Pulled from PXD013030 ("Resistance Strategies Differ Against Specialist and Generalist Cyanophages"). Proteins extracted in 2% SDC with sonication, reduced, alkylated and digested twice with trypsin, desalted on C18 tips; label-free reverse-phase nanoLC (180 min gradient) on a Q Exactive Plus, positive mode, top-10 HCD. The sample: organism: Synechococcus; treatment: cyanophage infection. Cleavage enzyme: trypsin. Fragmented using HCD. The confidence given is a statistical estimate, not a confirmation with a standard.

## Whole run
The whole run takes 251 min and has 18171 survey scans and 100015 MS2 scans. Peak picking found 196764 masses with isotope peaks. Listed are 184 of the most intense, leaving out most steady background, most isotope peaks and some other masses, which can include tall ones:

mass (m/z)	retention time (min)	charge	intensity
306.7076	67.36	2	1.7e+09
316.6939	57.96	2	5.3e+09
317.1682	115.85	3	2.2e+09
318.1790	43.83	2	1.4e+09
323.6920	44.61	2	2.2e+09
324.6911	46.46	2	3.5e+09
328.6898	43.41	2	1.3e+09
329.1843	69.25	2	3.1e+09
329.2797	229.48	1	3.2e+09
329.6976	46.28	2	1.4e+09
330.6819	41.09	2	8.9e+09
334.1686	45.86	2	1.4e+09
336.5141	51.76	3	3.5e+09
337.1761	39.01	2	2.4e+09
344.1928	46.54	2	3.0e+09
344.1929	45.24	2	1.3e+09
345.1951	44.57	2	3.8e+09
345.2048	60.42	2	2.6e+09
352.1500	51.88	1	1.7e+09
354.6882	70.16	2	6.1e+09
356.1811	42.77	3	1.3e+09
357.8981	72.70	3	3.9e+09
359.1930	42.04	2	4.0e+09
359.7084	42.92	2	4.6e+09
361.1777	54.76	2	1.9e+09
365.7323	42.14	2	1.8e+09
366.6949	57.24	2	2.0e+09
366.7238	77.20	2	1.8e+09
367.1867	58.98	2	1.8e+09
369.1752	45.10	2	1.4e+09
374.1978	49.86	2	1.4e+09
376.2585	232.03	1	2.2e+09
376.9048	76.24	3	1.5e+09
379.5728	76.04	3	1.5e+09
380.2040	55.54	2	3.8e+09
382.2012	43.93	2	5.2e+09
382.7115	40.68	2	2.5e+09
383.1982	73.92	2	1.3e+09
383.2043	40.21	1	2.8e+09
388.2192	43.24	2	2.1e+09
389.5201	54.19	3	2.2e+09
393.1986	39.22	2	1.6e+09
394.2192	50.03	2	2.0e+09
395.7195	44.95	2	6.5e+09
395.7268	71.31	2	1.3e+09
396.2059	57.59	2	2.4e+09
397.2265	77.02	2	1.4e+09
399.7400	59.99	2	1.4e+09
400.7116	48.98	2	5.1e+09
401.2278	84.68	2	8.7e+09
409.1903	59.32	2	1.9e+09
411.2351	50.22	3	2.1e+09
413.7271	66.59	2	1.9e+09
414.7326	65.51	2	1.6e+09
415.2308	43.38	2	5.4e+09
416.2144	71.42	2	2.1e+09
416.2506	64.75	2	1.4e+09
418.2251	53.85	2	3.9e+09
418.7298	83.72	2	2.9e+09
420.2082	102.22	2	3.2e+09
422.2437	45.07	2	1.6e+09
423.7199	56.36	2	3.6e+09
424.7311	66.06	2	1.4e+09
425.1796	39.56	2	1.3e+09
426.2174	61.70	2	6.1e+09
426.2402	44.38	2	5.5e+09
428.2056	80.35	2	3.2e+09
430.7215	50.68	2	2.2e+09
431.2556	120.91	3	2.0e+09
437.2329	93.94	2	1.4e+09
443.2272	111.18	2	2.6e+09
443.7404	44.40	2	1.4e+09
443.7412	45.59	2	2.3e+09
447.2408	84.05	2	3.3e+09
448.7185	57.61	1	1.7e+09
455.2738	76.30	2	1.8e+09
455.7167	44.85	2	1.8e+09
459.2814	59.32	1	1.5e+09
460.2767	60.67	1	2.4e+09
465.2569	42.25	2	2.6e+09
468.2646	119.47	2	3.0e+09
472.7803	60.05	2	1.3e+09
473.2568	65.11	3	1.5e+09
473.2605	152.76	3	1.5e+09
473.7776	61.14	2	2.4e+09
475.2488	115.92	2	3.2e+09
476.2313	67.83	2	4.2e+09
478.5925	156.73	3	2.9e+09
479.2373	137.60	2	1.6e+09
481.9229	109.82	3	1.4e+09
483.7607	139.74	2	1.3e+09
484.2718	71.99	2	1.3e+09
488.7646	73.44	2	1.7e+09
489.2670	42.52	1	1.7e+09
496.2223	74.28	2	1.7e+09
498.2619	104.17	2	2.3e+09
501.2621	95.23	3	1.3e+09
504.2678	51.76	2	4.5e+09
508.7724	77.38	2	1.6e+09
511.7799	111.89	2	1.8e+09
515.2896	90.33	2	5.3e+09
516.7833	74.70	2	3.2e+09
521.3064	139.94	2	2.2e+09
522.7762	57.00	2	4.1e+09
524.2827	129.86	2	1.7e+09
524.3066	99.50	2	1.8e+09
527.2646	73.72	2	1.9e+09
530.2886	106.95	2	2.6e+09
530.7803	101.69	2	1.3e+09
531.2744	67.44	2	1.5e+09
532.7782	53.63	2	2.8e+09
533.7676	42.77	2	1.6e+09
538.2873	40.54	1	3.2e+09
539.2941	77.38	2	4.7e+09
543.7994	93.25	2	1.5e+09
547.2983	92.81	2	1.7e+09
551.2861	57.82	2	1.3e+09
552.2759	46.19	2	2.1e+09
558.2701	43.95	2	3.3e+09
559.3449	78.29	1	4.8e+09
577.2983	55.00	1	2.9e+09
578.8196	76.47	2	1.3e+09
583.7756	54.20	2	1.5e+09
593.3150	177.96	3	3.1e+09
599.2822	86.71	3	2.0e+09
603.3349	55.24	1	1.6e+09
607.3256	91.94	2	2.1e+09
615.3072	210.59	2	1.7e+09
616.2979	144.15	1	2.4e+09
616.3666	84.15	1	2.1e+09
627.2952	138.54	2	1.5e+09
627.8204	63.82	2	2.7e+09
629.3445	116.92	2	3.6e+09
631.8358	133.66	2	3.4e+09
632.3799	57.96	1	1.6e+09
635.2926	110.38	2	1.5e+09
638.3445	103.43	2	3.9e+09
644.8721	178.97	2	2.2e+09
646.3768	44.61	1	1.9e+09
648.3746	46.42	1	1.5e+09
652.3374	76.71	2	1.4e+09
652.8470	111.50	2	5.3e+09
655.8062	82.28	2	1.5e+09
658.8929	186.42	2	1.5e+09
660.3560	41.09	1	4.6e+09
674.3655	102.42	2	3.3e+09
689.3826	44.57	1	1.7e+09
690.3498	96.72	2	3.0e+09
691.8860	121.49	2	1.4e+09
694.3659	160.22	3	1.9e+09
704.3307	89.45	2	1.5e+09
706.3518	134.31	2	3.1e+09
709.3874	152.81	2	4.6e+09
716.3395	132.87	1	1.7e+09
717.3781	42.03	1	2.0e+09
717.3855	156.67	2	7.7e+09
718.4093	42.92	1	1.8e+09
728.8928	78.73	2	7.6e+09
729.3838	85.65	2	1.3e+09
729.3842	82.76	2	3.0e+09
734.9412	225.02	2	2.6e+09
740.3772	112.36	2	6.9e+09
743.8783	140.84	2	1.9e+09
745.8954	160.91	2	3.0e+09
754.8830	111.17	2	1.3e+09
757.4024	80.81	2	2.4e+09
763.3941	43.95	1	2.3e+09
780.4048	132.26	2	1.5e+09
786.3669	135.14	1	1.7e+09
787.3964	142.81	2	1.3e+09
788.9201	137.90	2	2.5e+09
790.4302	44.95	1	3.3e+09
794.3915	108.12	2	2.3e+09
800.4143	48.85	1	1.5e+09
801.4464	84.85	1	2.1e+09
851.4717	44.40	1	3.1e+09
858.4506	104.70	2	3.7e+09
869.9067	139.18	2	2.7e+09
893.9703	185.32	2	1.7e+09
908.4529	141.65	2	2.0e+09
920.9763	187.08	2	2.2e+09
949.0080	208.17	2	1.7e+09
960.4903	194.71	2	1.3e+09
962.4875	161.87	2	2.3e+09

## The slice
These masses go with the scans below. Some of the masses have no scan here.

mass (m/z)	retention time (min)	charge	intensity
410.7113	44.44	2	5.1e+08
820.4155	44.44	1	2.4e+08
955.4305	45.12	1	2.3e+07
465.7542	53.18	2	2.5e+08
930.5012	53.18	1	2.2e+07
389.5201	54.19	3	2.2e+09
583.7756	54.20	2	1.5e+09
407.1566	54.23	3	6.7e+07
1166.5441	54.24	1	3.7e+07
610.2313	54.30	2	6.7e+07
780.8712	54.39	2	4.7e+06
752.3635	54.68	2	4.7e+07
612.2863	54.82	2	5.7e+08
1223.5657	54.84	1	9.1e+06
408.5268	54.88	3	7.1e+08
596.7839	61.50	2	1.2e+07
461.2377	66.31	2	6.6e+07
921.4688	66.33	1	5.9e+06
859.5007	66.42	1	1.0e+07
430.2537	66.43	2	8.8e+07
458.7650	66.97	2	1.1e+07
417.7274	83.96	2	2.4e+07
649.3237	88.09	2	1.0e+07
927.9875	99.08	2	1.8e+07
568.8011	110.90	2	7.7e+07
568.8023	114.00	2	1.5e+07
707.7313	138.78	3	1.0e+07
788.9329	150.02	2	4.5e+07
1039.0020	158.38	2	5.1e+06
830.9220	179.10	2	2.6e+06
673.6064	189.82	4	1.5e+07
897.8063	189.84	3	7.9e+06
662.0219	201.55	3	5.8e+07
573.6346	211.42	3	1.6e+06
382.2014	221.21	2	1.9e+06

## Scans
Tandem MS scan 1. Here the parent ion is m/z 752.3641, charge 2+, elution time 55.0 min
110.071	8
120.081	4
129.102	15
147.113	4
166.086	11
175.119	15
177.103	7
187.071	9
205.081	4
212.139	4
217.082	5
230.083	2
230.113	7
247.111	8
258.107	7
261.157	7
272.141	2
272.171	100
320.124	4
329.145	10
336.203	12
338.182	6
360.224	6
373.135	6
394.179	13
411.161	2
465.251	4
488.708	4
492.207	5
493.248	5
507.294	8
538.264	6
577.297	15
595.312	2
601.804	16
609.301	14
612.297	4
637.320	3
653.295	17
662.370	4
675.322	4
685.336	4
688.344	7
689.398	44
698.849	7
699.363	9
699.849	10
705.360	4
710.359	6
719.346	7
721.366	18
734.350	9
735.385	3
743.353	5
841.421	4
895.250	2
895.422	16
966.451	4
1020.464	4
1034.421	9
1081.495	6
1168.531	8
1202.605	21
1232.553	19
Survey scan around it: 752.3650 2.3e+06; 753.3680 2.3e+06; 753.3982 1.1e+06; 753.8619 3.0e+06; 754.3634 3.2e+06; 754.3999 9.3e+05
Fragment matches: y1 = 175.12, y2 = 272.17, y9 = 895.42, y10 = 966.45, y11 = 1081.50, y12 = 1168.53, y13++ = 653.30, b3 = 336.20, b5 = 538.26, b6 = 609.30, b11 = 1020.46, b13 = 1232.55, b7-H2O = 688.34, p-H2O++ = 743.35, internal EGA = 258.11, internal HSDA = 411.16, H immonium = 110.07
Top candidate: VVHSDAPGEGAPDPR
Assignment confidence: 0.99

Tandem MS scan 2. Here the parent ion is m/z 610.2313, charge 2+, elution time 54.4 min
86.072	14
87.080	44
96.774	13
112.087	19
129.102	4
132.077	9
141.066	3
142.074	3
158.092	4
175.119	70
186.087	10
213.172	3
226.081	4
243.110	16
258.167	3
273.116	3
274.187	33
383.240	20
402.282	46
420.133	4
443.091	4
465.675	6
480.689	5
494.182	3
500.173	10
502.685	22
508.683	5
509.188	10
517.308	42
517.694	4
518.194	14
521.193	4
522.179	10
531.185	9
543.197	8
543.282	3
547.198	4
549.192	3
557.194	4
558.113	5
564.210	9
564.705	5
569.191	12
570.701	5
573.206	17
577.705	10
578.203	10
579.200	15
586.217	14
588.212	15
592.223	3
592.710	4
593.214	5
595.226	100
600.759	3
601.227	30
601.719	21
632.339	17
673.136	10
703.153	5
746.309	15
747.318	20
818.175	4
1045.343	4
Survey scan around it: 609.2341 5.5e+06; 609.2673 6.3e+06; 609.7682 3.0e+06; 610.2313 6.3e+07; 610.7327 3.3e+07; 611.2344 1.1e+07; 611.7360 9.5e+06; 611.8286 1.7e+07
Fragment matches: y1 = 175.12, y2 = 274.19, y3 = 402.28, y4 = 517.31, y5 = 632.34, y8++ = 517.69, b2 = 186.09, b3 = 273.12, b6 = 703.15, b7 = 818.18, b9 = 1045.34, y8-H2O++ = 508.68, a2 = 158.09, p-H2O++ = 601.23, p-NH3++ = 601.72, R-NH3 immonium = 112.09
Top candidate: ANSFDDDKVR with an iron(III) ion in place of three protons (+52.911 Da) (unlocalised)
Assignment confidence: 0.90

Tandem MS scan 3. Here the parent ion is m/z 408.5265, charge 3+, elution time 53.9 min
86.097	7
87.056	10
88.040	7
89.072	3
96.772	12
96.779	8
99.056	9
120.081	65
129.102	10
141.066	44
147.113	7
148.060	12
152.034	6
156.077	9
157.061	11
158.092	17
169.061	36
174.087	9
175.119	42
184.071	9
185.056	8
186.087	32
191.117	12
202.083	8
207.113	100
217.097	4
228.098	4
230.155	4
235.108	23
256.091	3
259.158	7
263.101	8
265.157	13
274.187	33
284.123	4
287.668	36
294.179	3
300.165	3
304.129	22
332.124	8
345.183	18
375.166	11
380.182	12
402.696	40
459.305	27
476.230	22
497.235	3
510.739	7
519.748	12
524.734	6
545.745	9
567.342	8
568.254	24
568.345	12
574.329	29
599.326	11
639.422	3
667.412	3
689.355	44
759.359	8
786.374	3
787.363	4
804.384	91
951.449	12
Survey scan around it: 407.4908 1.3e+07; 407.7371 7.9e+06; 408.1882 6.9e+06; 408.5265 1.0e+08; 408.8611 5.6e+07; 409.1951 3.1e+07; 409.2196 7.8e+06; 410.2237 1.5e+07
Relative to scan 2, the neutral mass is about 4.11 Da heavier. The peaks in common include scan 2's b2, y1 and y2. Shifted by that mass, divided by the ion's charge: that scan's y8++ to 519.75.
Fragment matches: y1 = 175.12, y2 = 274.19, y3 = 459.31, y3++ = 230.16, y4 = 574.33, y4++ = 287.67, y5 = 689.36, y5++ = 345.18, y6 = 804.38, y6++ = 402.70, y7 = 951.45, y7++ = 476.23, y8++ = 519.75, b2 = 186.09, y6-H2O = 786.37, y6-NH3 = 787.36, y8-H2O++ = 510.74, y9-NH3++ = 568.25, b2-NH3 = 169.06, b3-NH3 = 256.09, a2 = 158.09, internal NS-CO = 174.09, internal NS-H2O = 184.07, internal NS = 202.08, internal SF-CO = 207.11, internal SF-H2O = 217.10, internal SF = 235.11, internal FD = 263.10, N immonium = 87.06, D immonium = 88.04, F immonium = 120.08
Top candidate: ANSFDDDK[Carbamidomethyl]VR
Assignment confidence: 0.90

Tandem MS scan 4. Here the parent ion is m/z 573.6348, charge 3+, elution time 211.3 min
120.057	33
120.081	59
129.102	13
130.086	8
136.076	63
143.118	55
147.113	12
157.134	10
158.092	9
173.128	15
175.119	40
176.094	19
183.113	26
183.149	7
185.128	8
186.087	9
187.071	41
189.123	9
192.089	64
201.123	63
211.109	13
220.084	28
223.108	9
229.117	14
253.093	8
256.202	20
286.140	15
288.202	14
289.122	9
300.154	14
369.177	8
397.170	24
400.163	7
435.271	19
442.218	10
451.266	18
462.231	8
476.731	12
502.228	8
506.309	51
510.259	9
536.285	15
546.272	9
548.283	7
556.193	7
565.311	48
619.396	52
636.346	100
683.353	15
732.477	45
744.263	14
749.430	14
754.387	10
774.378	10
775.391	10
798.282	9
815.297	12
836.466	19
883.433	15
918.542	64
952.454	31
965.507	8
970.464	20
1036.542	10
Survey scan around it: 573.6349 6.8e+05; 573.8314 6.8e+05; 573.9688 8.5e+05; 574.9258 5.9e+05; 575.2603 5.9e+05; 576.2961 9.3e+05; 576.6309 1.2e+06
Fragment matches: y1 = 175.12, y2 = 288.20, y3 = 451.27, y4 = 565.31, y5 = 636.35, y6 = 749.43, y7 = 836.47, y8 = 965.51, y9 = 1036.54, b4 = 536.29, b5 = 683.35, b6 = 754.39, b7 = 883.43, b7++ = 442.22, b8 = 970.46, y1-NH3 = 158.09, y4-NH3 = 548.28, y9-NH3++ = 510.26, b8-H2O = 952.45, b8-H2O++ = 476.73, a1 = 143.12, a2 = 256.20, internal IA-CO = 157.13, internal SI-CO = 173.13, internal SI-H2O = 183.11, internal IA = 185.13, internal AN = 186.09, internal SI = 201.12, internal LD = 229.12, internal DH = 253.09, internal DHF = 400.16, internal IANY = 462.23, F immonium = 120.08, Y immonium = 136.08
Top candidate: [Carbamidomethyl]-LLDHFAESIANYLR
Assignment confidence: 0.40
Also possible: LLDH[Carbamidomethyl]FAESIANYLR (0.25); LLD[Carbamidomethyl]HFAESIANYLR (0.05); another sequence or form (0.30)
Too few site-determining ions to place the modification firmly.

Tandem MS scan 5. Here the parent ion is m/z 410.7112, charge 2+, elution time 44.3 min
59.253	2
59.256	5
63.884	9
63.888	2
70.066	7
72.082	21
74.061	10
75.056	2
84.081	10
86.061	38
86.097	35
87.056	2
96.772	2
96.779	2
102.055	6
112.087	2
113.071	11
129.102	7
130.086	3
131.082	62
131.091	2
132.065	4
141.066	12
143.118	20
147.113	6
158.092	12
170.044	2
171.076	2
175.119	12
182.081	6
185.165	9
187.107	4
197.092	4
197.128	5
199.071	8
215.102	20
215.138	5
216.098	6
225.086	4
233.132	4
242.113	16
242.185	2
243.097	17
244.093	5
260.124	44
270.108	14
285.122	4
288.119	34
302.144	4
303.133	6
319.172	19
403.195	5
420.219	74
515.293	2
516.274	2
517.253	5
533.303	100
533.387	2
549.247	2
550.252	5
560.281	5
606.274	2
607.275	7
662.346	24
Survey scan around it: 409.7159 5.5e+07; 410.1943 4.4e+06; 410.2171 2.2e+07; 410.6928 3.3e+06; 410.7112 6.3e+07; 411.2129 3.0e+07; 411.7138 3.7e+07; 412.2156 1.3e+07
Fragment matches: y1 = 175.12, y3 = 319.17, y4 = 420.22, y5 = 533.30, y6 = 662.35, b2 = 288.12, y1-NH3 = 158.09, y3-NH3 = 302.14, y4-NH3 = 403.20, y5-H2O = 515.29, y5-NH3 = 516.27, b2-H2O = 270.11, a1 = 131.08, a2 = 260.12, internal IT-H2O = 197.13, internal IT = 215.14, T immonium = 74.06, L/I immonium = 86.10, E immonium = 102.06, R-NH3 immonium = 112.09
Top candidate: [Carbamidomethyl]-TEITGSR
Assignment confidence: 0.85
Also possible: another sequence or form (0.15)

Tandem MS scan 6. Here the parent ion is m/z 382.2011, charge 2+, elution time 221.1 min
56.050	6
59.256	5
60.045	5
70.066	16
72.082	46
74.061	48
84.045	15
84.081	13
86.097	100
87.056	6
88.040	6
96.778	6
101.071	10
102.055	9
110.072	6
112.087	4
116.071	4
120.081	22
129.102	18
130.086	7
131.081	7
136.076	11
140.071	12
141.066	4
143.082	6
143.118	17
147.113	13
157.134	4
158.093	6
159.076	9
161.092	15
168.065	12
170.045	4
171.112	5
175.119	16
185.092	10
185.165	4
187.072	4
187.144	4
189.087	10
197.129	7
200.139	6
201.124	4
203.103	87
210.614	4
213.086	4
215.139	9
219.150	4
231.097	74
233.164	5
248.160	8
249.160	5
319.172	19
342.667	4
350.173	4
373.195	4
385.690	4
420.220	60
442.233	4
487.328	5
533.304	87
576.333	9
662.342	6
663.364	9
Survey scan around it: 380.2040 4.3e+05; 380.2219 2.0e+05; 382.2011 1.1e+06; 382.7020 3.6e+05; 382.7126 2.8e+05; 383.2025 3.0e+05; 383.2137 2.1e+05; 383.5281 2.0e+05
Compared with scan 5, this peptide measures about 57.02 Da lighter. Shared peaks include that scan's y1, y3, y4, y5 and y6. Moved by the same mass: scan 5's b2 to 231.10.
Fragment matches: y1 = 175.12, y3 = 319.17, y4 = 420.22, y4++ = 210.61, y5 = 533.30, y6 = 662.34, b2 = 231.10, y1-NH3 = 158.09, b2-H2O = 213.09, a1 = 74.06, a2 = 203.10, p-H2O++ = 373.20, internal TG-CO = 131.08, internal TG-H2O = 141.07, internal TG = 159.08, internal IT-CO = 187.14, internal IT-H2O = 197.13, internal IT = 215.14, S immonium = 60.05, E-H2O immonium = 84.05, L/I immonium = 86.10, E immonium = 102.06, R-NH3 immonium = 112.09
Top candidate: TEITGSR
Assignment confidence: 0.99

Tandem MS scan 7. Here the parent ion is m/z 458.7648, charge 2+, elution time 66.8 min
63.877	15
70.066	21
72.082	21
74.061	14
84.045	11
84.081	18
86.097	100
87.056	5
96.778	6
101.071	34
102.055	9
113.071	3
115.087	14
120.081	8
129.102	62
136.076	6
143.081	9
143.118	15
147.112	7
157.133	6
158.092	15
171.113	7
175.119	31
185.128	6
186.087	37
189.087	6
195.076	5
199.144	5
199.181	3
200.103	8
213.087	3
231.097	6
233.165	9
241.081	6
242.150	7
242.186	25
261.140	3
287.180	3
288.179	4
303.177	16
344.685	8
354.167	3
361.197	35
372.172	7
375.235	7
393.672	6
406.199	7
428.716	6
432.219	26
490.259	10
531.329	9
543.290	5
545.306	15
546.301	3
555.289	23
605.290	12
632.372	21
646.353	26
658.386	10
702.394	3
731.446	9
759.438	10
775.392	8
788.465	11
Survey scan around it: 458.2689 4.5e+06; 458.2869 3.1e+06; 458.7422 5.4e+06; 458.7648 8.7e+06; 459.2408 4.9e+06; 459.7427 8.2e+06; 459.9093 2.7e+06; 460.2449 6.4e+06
Fragment matches: y1 = 175.12, y5 = 531.33, y6 = 632.37, y7 = 731.45, y8 = 788.47, b2 = 186.09, a1 = 101.07, a2 = 158.09, V immonium = 72.08, T immonium = 74.06
Top candidate: [Carbamidomethyl]-AGVTAVSVR
Assignment confidence: 0.85
Also possible: another sequence or form (0.15)

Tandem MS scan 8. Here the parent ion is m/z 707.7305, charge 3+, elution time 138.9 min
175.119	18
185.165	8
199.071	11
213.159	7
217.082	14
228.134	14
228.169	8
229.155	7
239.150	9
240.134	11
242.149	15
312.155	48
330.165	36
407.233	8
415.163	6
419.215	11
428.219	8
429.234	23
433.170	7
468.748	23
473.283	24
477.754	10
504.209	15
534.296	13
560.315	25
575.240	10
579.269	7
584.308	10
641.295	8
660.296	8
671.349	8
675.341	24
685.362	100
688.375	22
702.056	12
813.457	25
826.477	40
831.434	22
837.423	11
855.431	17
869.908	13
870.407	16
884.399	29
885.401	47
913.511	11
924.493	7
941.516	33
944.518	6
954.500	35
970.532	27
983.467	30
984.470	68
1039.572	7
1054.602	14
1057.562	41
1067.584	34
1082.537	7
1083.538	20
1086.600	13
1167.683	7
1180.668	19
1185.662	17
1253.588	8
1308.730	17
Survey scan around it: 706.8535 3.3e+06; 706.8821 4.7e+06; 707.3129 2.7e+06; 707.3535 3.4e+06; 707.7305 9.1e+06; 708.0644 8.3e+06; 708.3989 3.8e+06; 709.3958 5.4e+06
Fragment matches: y1 = 175.12, y5 = 473.28, y7 = 685.36, y8 = 813.46, y8++ = 407.23, y9 = 941.52, y10 = 1054.60, y11 = 1167.68, b6 = 641.30, b8 = 855.43, b8++ = 428.22, b9 = 954.50, b9++ = 477.75, b10 = 1067.58, b10++ = 534.30, b11 = 1180.67, b12 = 1308.73, y9-NH3 = 924.49, b8-H2O = 837.42, b8-H2O++ = 419.22, b9-H2O++ = 468.75, p-NH3+++ = 702.06, internal GGL = 228.13
Top candidate: NSRPADLTVLIQKPDAGGLR
Assignment confidence: 0.90
Probably co-isolated: DTLVVGDDTFTTK, charge 2, m/z 706.35; its peaks: b2 = 217.08, b3 = 330.17, b4 = 429.23, y8 = 884.40, y9 = 983.47, y10 = 1082.54

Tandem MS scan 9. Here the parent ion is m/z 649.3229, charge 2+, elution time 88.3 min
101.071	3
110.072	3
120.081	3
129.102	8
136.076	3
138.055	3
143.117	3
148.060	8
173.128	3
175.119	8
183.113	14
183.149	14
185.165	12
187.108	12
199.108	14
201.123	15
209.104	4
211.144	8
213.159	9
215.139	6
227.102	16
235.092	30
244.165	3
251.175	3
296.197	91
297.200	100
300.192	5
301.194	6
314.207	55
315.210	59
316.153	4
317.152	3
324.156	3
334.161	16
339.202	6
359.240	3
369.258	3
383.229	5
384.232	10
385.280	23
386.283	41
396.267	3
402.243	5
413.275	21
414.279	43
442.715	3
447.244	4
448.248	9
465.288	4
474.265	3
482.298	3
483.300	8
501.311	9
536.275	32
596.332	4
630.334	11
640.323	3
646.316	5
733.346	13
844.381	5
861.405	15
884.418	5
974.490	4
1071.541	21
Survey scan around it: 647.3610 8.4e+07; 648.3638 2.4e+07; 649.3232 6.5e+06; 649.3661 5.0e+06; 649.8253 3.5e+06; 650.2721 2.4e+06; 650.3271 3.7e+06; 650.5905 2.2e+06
Fragment matches: y1 = 175.12, y3 = 359.24, y4 = 474.27, y6 = 646.32, y7 = 733.35, y8 = 861.41, y9 = 974.49, y10 = 1071.54, y10++ = 536.28, b2 = 227.10, b3 = 324.16, y8-NH3 = 844.38, a2 = 199.11, p-H2O++ = 640.32, Q immonium = 101.07
Top candidate: PEPIQSGDDALR
Assignment confidence: 0.99

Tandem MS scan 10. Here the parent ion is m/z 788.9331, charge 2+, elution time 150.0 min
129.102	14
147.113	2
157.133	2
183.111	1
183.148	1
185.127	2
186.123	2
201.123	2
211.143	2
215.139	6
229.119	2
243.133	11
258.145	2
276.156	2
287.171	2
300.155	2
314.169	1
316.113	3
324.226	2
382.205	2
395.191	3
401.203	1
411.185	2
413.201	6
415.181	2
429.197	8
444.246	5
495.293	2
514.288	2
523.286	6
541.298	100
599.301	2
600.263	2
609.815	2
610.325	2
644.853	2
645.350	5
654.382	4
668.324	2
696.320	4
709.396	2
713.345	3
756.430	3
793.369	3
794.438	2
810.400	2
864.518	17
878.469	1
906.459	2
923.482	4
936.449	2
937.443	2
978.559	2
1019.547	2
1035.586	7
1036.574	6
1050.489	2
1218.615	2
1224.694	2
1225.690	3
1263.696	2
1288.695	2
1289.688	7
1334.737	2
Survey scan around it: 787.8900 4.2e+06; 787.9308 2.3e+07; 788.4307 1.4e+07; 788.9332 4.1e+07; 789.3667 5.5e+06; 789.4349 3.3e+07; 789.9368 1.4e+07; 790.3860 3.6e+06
Fragment matches: y1 = 147.11, y7 = 864.52, y12 = 1334.74, b2 = 243.13, b4 = 429.20, b6 = 600.26, b7 = 713.35, y1-H2O = 129.10, b4-H2O = 411.19, b7-NH3 = 696.32, a2 = 215.14, a4 = 401.20
Top candidate: LEEGGNLAYKIQ[Deamidated]LK
Assignment confidence: 0.50
Also possible: another sequence or form (0.50)

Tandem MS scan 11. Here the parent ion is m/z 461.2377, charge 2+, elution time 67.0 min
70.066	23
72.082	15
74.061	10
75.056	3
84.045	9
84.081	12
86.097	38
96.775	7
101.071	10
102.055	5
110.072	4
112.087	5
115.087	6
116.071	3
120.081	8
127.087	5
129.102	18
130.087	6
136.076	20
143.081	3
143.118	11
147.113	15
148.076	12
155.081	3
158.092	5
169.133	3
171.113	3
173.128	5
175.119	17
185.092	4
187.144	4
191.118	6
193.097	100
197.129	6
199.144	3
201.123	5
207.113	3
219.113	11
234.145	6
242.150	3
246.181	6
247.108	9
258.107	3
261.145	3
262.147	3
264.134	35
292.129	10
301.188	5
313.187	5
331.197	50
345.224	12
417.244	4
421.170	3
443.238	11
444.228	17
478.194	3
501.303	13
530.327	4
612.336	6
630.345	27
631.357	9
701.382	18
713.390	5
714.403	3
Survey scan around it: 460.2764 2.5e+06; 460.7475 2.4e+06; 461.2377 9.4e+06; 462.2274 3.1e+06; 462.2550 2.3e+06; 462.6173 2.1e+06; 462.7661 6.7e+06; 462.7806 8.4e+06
Fragment matches: y1 = 147.11, y2 = 234.15, y3 = 331.20, y5 = 501.30, y6 = 630.35, y7 = 701.38, b2 = 292.13, b3 = 421.17, b4 = 478.19, y1-H2O = 129.10, y1-NH3 = 130.09, y3-H2O = 313.19, y5-H2O++ = 242.15, y6-H2O = 612.34, a1 = 193.10, a2 = 264.13, internal GL-CO = 143.12, internal GL = 171.11, internal PS = 185.09, internal AEG = 258.11, P immonium = 70.07, E-H2O immonium = 84.05, K-NH3 immonium = 84.08, L/I immonium = 86.10, E immonium = 102.06, Y immonium = 136.08
Top candidate: [Carbamidomethyl]-YAEGLPSK
Assignment confidence: 0.90

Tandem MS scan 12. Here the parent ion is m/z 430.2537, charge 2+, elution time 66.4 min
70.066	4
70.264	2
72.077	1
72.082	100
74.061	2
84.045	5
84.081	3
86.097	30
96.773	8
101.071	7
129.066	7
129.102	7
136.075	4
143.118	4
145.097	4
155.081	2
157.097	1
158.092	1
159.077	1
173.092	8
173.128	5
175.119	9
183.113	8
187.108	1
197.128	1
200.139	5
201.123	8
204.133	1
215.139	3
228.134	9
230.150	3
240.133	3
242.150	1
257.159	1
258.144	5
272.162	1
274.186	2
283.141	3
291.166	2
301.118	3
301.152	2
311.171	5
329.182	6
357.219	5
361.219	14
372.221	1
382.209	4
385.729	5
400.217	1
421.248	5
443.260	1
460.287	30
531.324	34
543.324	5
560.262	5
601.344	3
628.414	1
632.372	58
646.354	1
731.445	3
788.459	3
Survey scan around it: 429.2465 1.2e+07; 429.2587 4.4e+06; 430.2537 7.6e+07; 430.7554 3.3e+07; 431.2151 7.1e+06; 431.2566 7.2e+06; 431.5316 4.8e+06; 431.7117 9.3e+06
Compared with scan 7, this peptide measures about 57.02 Da lighter. Recurring here: scan 7's y1, y5, y6, y7 and y8. Shifted by that mass: scan 7's b2 to 129.07.
Fragment matches: y1 = 175.12, y2 = 274.19, y3 = 361.22, y4 = 460.29, y5 = 531.32, y6 = 632.37, y7 = 731.45, y8 = 788.46, b2 = 129.07, b3 = 228.13, b4 = 329.18, b5 = 400.22, y1-NH3 = 158.09, y2-NH3 = 257.16, y4-NH3 = 443.26, y7-H2O++ = 357.22, y8-H2O++ = 385.73, b4-H2O = 311.17, b5-H2O = 382.21, a2 = 101.07, a3 = 200.14, a5 = 372.22, p-H2O++ = 421.25, internal GV-CO = 129.10, internal TA-CO = 145.10, internal TA-H2O = 155.08, internal GV = 157.10, internal TA = 173.09, internal VT-CO = 173.13, internal VT-H2O = 183.11, internal VS = 187.11, internal VT = 201.12, internal GVT-H2O = 240.13, internal GVT = 258.14, internal VTA = 272.16, V immonium = 72.08, T immonium = 74.06
Top candidate: AGVTAVSVR
Assignment confidence: 0.99

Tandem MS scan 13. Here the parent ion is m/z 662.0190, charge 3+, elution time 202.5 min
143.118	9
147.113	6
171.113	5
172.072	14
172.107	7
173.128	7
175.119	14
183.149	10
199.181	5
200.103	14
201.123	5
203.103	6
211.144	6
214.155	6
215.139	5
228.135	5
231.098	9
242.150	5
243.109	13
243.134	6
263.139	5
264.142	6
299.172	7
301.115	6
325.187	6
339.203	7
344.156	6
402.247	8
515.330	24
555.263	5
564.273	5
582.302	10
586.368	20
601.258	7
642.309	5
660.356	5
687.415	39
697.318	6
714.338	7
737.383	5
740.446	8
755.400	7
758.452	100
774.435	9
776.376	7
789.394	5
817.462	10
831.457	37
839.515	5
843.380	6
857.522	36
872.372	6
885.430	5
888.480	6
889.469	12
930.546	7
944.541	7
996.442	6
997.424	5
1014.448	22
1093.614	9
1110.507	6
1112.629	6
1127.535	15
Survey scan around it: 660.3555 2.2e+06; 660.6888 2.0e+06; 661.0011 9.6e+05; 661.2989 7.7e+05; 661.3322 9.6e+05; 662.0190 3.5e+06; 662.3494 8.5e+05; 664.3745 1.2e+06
Fragment matches: y1 = 147.11, y8 = 776.38, y9 = 889.47, b3 = 301.12, b6 = 642.31, b7 = 755.40, b7-H2O = 737.38
Top candidate: QGDVLELPLQLEDGVAASK isolated at M+2
Assignment confidence: 0.55
Also possible: QGDVLELPLQ[Deamidated]LEDGVAASK isolated at M+1 (0.05); another sequence or form (0.40)
A deamidated peptide is hard to tell from a heavier isotope of the unmodified one.

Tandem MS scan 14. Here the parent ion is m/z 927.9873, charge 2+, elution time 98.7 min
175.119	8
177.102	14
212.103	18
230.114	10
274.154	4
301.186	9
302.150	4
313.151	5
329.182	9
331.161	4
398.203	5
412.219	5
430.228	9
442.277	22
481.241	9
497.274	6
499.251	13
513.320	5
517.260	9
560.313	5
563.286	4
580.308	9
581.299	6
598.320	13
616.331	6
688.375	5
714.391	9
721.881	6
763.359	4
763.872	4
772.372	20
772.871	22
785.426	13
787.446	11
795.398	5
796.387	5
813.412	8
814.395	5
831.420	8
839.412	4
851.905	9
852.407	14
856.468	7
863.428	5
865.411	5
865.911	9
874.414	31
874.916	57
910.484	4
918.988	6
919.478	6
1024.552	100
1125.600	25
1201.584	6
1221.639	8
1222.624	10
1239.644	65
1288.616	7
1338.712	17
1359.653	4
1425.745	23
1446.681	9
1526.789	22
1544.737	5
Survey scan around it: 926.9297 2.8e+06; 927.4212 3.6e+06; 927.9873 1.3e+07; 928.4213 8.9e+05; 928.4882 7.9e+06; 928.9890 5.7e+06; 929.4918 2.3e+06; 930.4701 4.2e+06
Fragment matches: no assignments
Top candidate: unidentified

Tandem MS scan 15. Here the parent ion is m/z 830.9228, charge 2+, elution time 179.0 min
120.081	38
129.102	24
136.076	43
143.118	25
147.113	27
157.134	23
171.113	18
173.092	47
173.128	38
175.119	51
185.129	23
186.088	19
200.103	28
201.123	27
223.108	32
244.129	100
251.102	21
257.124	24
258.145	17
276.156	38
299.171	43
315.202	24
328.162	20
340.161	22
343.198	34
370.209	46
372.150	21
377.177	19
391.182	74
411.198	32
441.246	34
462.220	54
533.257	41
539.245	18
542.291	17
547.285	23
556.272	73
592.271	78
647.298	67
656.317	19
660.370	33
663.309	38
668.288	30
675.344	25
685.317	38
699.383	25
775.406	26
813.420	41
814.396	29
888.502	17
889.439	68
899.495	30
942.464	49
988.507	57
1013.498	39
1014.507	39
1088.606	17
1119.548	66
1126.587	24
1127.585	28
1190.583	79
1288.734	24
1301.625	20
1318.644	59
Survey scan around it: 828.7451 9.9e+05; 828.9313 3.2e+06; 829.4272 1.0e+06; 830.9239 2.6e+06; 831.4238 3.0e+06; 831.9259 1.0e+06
Fragment matches: y1 = 175.12, y3 = 377.18, y5 = 547.29, y6 = 660.37, y8 = 889.44, y9 = 988.51, y10 = 1119.55, y11 = 1190.58, y12 = 1318.64, b2 = 173.09, b3 = 244.13, b4 = 343.20, b6 = 542.29, y12-NH3 = 1301.63, a4 = 315.20, internal GLS = 258.15, internal AVQ = 299.17, internal AAVQ = 370.21
Top candidate: TAAVQAMVNDLGLSDR
Assignment confidence: 0.99

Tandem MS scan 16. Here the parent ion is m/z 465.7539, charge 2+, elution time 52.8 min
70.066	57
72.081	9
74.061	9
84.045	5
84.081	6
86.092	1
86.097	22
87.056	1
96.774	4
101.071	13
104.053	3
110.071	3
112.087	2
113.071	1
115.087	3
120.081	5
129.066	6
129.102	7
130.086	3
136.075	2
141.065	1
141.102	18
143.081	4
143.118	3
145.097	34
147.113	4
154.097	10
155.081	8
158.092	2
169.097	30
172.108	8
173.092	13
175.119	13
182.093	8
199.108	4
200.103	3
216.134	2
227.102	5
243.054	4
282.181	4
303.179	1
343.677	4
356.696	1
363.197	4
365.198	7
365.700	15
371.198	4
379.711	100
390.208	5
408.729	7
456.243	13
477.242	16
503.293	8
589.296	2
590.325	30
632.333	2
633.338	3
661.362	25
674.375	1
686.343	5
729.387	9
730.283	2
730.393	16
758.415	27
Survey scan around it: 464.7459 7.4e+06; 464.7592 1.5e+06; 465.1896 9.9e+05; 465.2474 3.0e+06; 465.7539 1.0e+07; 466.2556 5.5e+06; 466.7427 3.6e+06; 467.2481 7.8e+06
Fragment matches: y1 = 175.12, y2 = 303.18, y3 = 390.21, y4 = 503.29, y5 = 632.33, y6 = 729.39, y6++ = 365.20, b2 = 200.10, y1-NH3 = 158.09, b2-H2O = 182.09, a1 = 101.07, a2 = 172.11, P immonium = 70.07, E-H2O immonium = 84.05, L/I immonium = 86.10, R-NH3 immonium = 112.09, y6++ isotope = 365.70, y5 isotope = 633.34, y6 isotope = 730.39
Top candidate: QAPELSQR isolated at M+2
Assignment confidence: 0.85
Also possible: another sequence or form (0.15)

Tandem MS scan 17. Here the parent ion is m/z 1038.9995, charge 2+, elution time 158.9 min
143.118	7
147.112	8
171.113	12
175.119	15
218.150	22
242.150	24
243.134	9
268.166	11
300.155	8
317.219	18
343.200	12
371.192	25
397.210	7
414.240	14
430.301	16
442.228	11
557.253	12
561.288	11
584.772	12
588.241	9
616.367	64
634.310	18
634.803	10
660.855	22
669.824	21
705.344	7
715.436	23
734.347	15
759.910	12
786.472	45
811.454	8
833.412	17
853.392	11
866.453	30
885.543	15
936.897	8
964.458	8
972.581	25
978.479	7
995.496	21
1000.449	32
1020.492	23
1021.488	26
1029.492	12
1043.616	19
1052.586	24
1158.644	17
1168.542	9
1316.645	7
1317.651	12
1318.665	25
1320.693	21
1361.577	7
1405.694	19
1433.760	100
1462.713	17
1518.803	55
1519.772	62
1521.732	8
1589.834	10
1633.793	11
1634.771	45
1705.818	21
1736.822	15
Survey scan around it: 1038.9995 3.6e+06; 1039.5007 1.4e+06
Fragment matches: no assignments
Top candidate: not identified

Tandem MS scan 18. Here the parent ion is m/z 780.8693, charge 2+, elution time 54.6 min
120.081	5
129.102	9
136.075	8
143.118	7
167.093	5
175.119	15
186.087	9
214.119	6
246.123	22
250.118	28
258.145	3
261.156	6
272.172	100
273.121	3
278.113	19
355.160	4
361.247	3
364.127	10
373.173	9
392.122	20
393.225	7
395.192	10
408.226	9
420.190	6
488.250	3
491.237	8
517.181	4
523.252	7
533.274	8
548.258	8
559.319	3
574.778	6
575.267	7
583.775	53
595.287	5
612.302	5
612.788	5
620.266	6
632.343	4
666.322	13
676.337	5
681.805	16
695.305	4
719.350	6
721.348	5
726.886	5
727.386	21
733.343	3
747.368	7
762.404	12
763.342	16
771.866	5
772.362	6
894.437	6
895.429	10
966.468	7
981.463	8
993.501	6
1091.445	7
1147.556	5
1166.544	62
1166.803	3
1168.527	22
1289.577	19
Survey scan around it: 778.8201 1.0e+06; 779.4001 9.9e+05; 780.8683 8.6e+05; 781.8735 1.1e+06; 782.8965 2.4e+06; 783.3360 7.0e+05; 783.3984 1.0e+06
Fragment matches: y1 = 175.12, y2 = 272.17, y9 = 895.43, y10 = 966.47, y12 = 1168.53, y13++ = 681.81, b3 = 393.23, b5 = 595.29, b6 = 666.32, b13 = 1289.58, p-H2O++ = 771.87, p-NH3++ = 772.36, internal APGE = 355.16
Top candidate: VVH[Carbamidomethyl]SDAPGEGAPDPR
Assignment confidence: 0.40
Also possible: another sequence or form (0.60)

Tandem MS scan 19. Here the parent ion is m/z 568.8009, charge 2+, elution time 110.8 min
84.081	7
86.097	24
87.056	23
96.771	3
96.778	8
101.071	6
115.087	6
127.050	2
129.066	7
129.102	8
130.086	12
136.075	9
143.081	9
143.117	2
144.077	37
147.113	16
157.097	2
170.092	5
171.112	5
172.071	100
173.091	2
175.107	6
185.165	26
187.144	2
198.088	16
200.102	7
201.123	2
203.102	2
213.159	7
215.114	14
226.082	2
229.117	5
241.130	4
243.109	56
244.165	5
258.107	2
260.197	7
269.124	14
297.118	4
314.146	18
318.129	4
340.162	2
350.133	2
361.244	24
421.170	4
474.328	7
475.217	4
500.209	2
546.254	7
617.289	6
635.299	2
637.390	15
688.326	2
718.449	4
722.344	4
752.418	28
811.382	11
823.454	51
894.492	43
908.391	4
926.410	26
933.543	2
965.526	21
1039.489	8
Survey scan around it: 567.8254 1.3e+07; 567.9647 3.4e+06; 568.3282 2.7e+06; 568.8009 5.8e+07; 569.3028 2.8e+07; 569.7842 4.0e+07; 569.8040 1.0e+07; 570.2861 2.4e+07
Fragment matches: y1 = 147.11, y2 = 260.20, y3 = 361.24, y4 = 474.33, y5 = 637.39, y6 = 752.42, y7 = 823.45, y8 = 894.49, y9 = 965.53, b2 = 172.07, b3 = 243.11, b4 = 314.15, b6 = 500.21, y1-H2O = 129.10, y1-NH3 = 130.09, a1 = 87.06, a2 = 144.08, a3 = 215.11, internal GA-CO = 101.07, internal AA-CO = 115.09, internal GA = 129.07, internal AA = 143.08, internal GAA = 200.10, internal AAD = 258.11, internal ADY = 350.13, internal AADY = 421.17, K-NH3 immonium = 84.08, L/I immonium = 86.10, Y immonium = 136.08
Top candidate: [Carbamidomethyl]-GGAAADYITIK
Assignment confidence: 0.70
Also possible: another sequence or form (0.30)

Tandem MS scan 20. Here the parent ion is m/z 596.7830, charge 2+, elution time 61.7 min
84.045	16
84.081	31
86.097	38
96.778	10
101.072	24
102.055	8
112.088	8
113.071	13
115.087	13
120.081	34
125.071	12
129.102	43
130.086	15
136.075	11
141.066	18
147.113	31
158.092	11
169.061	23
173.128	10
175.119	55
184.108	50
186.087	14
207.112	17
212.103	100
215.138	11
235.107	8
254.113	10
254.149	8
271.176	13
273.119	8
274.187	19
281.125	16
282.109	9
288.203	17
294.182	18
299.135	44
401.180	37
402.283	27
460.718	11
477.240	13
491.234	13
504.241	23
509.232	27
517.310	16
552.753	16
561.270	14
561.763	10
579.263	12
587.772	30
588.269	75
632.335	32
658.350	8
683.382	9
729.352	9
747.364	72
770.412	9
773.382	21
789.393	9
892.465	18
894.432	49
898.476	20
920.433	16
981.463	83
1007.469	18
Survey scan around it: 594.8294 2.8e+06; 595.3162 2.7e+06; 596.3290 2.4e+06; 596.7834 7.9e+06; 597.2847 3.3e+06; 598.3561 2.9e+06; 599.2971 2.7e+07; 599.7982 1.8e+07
Fragment matches: no assignments
Top candidate: no confident match

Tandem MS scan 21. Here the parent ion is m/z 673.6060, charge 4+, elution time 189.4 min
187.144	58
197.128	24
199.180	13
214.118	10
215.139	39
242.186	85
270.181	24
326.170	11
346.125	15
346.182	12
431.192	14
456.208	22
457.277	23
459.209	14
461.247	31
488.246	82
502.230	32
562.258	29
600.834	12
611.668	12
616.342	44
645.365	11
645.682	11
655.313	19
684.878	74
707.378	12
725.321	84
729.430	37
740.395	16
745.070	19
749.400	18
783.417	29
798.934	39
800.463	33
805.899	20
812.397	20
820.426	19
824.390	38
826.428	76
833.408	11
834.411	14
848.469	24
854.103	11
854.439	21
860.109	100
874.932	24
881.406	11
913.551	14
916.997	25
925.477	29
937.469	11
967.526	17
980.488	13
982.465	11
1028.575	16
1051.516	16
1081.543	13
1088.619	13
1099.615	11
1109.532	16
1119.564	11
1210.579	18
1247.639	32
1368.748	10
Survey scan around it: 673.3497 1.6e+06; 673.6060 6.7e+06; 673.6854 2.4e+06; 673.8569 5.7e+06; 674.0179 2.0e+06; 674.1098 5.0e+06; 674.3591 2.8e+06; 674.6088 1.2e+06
Fragment matches: y4 = 488.25, y5 = 616.34, y6 = 729.43, y7 = 800.46, y8 = 913.55, y8++ = 457.28, y9 = 1028.58, y10 = 1099.62, y11++ = 600.83, y13 = 1368.75, y13++ = 684.88, y14++ = 749.40, y15++ = 798.93, y16++ = 848.47, y17++ = 917.00, y17+++ = 611.67, y18++ = 967.53, y19+++ = 707.38, y20+++ = 745.07, y21+++ = 783.42, y22+++ = 826.43, y23+++ = 860.11, b2 = 215.14, b4 = 459.21, y14-H2O++ = 740.40, b2-H2O = 197.13, b3-H2O = 326.17, b17-H2O++ = 937.47, a2 = 187.14, internal LK = 242.19, internal TED = 346.13, internal PATAD = 456.21
Top candidate: ITEDLWTHVVEPATADLALKPSRE
Assignment confidence: 0.99

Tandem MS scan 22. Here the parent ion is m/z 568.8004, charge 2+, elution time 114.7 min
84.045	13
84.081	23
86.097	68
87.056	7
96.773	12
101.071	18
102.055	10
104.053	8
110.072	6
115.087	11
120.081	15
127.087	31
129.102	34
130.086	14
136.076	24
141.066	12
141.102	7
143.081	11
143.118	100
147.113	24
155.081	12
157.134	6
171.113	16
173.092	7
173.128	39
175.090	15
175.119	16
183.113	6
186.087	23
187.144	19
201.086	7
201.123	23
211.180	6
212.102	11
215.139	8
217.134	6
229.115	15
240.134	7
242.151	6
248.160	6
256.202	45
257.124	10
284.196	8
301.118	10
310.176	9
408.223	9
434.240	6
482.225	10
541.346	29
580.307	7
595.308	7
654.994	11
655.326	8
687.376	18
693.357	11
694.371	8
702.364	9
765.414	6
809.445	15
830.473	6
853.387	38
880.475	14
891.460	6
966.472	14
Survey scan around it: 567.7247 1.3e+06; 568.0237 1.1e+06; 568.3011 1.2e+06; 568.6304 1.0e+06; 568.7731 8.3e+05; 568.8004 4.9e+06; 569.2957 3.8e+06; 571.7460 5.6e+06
Fragment matches: y1 = 147.11, y6 = 809.45, y7 = 880.48, b3 = 186.09, b4 = 257.12, y1-H2O = 129.10, y1-NH3 = 130.09, a2 = 87.06, K-NH3 immonium = 84.08, L/I immonium = 86.10, Y immonium = 136.08
Top candidate: GGAAAD[Carbamidomethyl]YITIK
Assignment confidence: 0.35
Also possible: another sequence or form (0.65)

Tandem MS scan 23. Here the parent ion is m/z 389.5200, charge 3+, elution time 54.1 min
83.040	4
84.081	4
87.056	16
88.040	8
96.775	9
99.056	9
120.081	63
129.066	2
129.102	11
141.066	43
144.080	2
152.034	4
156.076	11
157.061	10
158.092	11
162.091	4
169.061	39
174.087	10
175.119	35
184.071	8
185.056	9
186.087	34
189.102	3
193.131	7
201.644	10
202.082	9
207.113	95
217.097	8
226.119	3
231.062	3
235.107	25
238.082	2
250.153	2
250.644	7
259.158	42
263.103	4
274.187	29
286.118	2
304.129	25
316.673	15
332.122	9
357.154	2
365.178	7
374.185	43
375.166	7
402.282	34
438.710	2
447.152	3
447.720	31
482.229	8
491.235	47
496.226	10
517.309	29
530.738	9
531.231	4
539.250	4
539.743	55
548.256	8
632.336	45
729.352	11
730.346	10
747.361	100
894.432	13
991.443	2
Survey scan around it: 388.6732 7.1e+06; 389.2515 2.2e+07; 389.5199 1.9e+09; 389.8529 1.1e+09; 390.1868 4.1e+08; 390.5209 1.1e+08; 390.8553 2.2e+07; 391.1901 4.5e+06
Relative to scan 3, the neutral mass is about 57.02 Da lighter. Shared peaks include scan 3's b2, y1 and y2. Shifted by that mass, divided by the ion's charge: that scan's y3 to 402.28, y3++ to 201.64, y4 to 517.31, y4++ to 259.16, y5 to 632.34.
Fragment matches: y1 = 175.12, y2 = 274.19, y3 = 402.28, y3++ = 201.64, y4 = 517.31, y4++ = 259.16, y5 = 632.34, y5++ = 316.67, y6 = 747.36, y6++ = 374.19, y7 = 894.43, y7++ = 447.72, y8++ = 491.24, y9++ = 548.26, b2 = 186.09, y3-NH3++ = 193.13, y4-H2O++ = 250.15, y4-NH3++ = 250.64, y6-H2O = 729.35, y6-H2O++ = 365.18, y7-H2O++ = 438.71, y8-H2O++ = 482.23, y9-H2O++ = 539.25, y9-NH3++ = 539.74, b2-NH3 = 169.06, a2 = 158.09, internal NS-CO = 174.09, internal NS-H2O = 184.07, internal NS = 202.08, internal SF-CO = 207.11, internal SF-H2O = 217.10, internal DD = 231.06, internal SF = 235.11, internal FD = 263.10, K-NH3 immonium = 84.08, N immonium = 87.06, D immonium = 88.04, F immonium = 120.08
Top candidate: ANSFDDDKVR
Assignment confidence: 0.99

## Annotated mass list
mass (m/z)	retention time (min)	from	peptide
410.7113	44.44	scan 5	[Carbamidomethyl]-TEITGSR
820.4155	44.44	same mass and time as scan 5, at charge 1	[Carbamidomethyl]-TEITGSR
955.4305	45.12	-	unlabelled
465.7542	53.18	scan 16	QAPELSQR isolated at M+2
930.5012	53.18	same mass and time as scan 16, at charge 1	QAPELSQR isolated at M+2
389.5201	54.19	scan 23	ANSFDDDKVR
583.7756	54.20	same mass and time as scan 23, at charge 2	ANSFDDDKVR
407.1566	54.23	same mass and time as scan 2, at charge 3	ANSFDDDKVR with an iron(III) ion in place of three protons (+52.911 Da) (unlocalised)
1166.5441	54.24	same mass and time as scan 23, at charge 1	ANSFDDDKVR
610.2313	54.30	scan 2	ANSFDDDKVR with an iron(III) ion in place of three protons (+52.911 Da); the site is not settled
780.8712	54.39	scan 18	VVH[Carbamidomethyl]SDAPGEGAPDPR (only a guess)
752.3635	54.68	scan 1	VVHSDAPGEGAPDPR
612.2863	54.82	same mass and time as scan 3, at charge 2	ANSFDDDK[Carbamidomethyl]VR
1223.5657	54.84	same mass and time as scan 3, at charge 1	ANSFDDDK[Carbamidomethyl]VR
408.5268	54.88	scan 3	ANSFDDDK[Carbamidomethyl]VR
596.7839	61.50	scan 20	unlabelled
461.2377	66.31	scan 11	[Carbamidomethyl]-YAEGLPSK
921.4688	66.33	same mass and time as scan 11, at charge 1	[Carbamidomethyl]-YAEGLPSK
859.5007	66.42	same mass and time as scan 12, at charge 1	AGVTAVSVR
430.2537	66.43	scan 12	AGVTAVSVR
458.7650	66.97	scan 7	[Carbamidomethyl]-AGVTAVSVR
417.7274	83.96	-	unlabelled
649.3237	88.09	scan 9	PEPIQSGDDALR
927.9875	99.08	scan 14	unlabelled
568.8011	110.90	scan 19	[Carbamidomethyl]-GGAAADYITIK (uncertain)
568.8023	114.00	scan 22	GGAAAD[Carbamidomethyl]YITIK (only a guess)
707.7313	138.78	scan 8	NSRPADLTVLIQKPDAGGLR
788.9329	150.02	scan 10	LEEGGNLAYKIQ[Deamidated]LK (uncertain)
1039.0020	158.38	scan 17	unlabelled
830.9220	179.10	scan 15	TAAVQAMVNDLGLSDR
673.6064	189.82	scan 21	ITEDLWTHVVEPATADLALKPSRE
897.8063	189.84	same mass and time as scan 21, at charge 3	ITEDLWTHVVEPATADLALKPSRE
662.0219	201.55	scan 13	QGDVLELPLQLEDGVAASK isolated at M+2 (uncertain)
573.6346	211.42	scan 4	[Carbamidomethyl]-LLDHFAESIANYLR (only a guess)
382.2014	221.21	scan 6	TEITGSR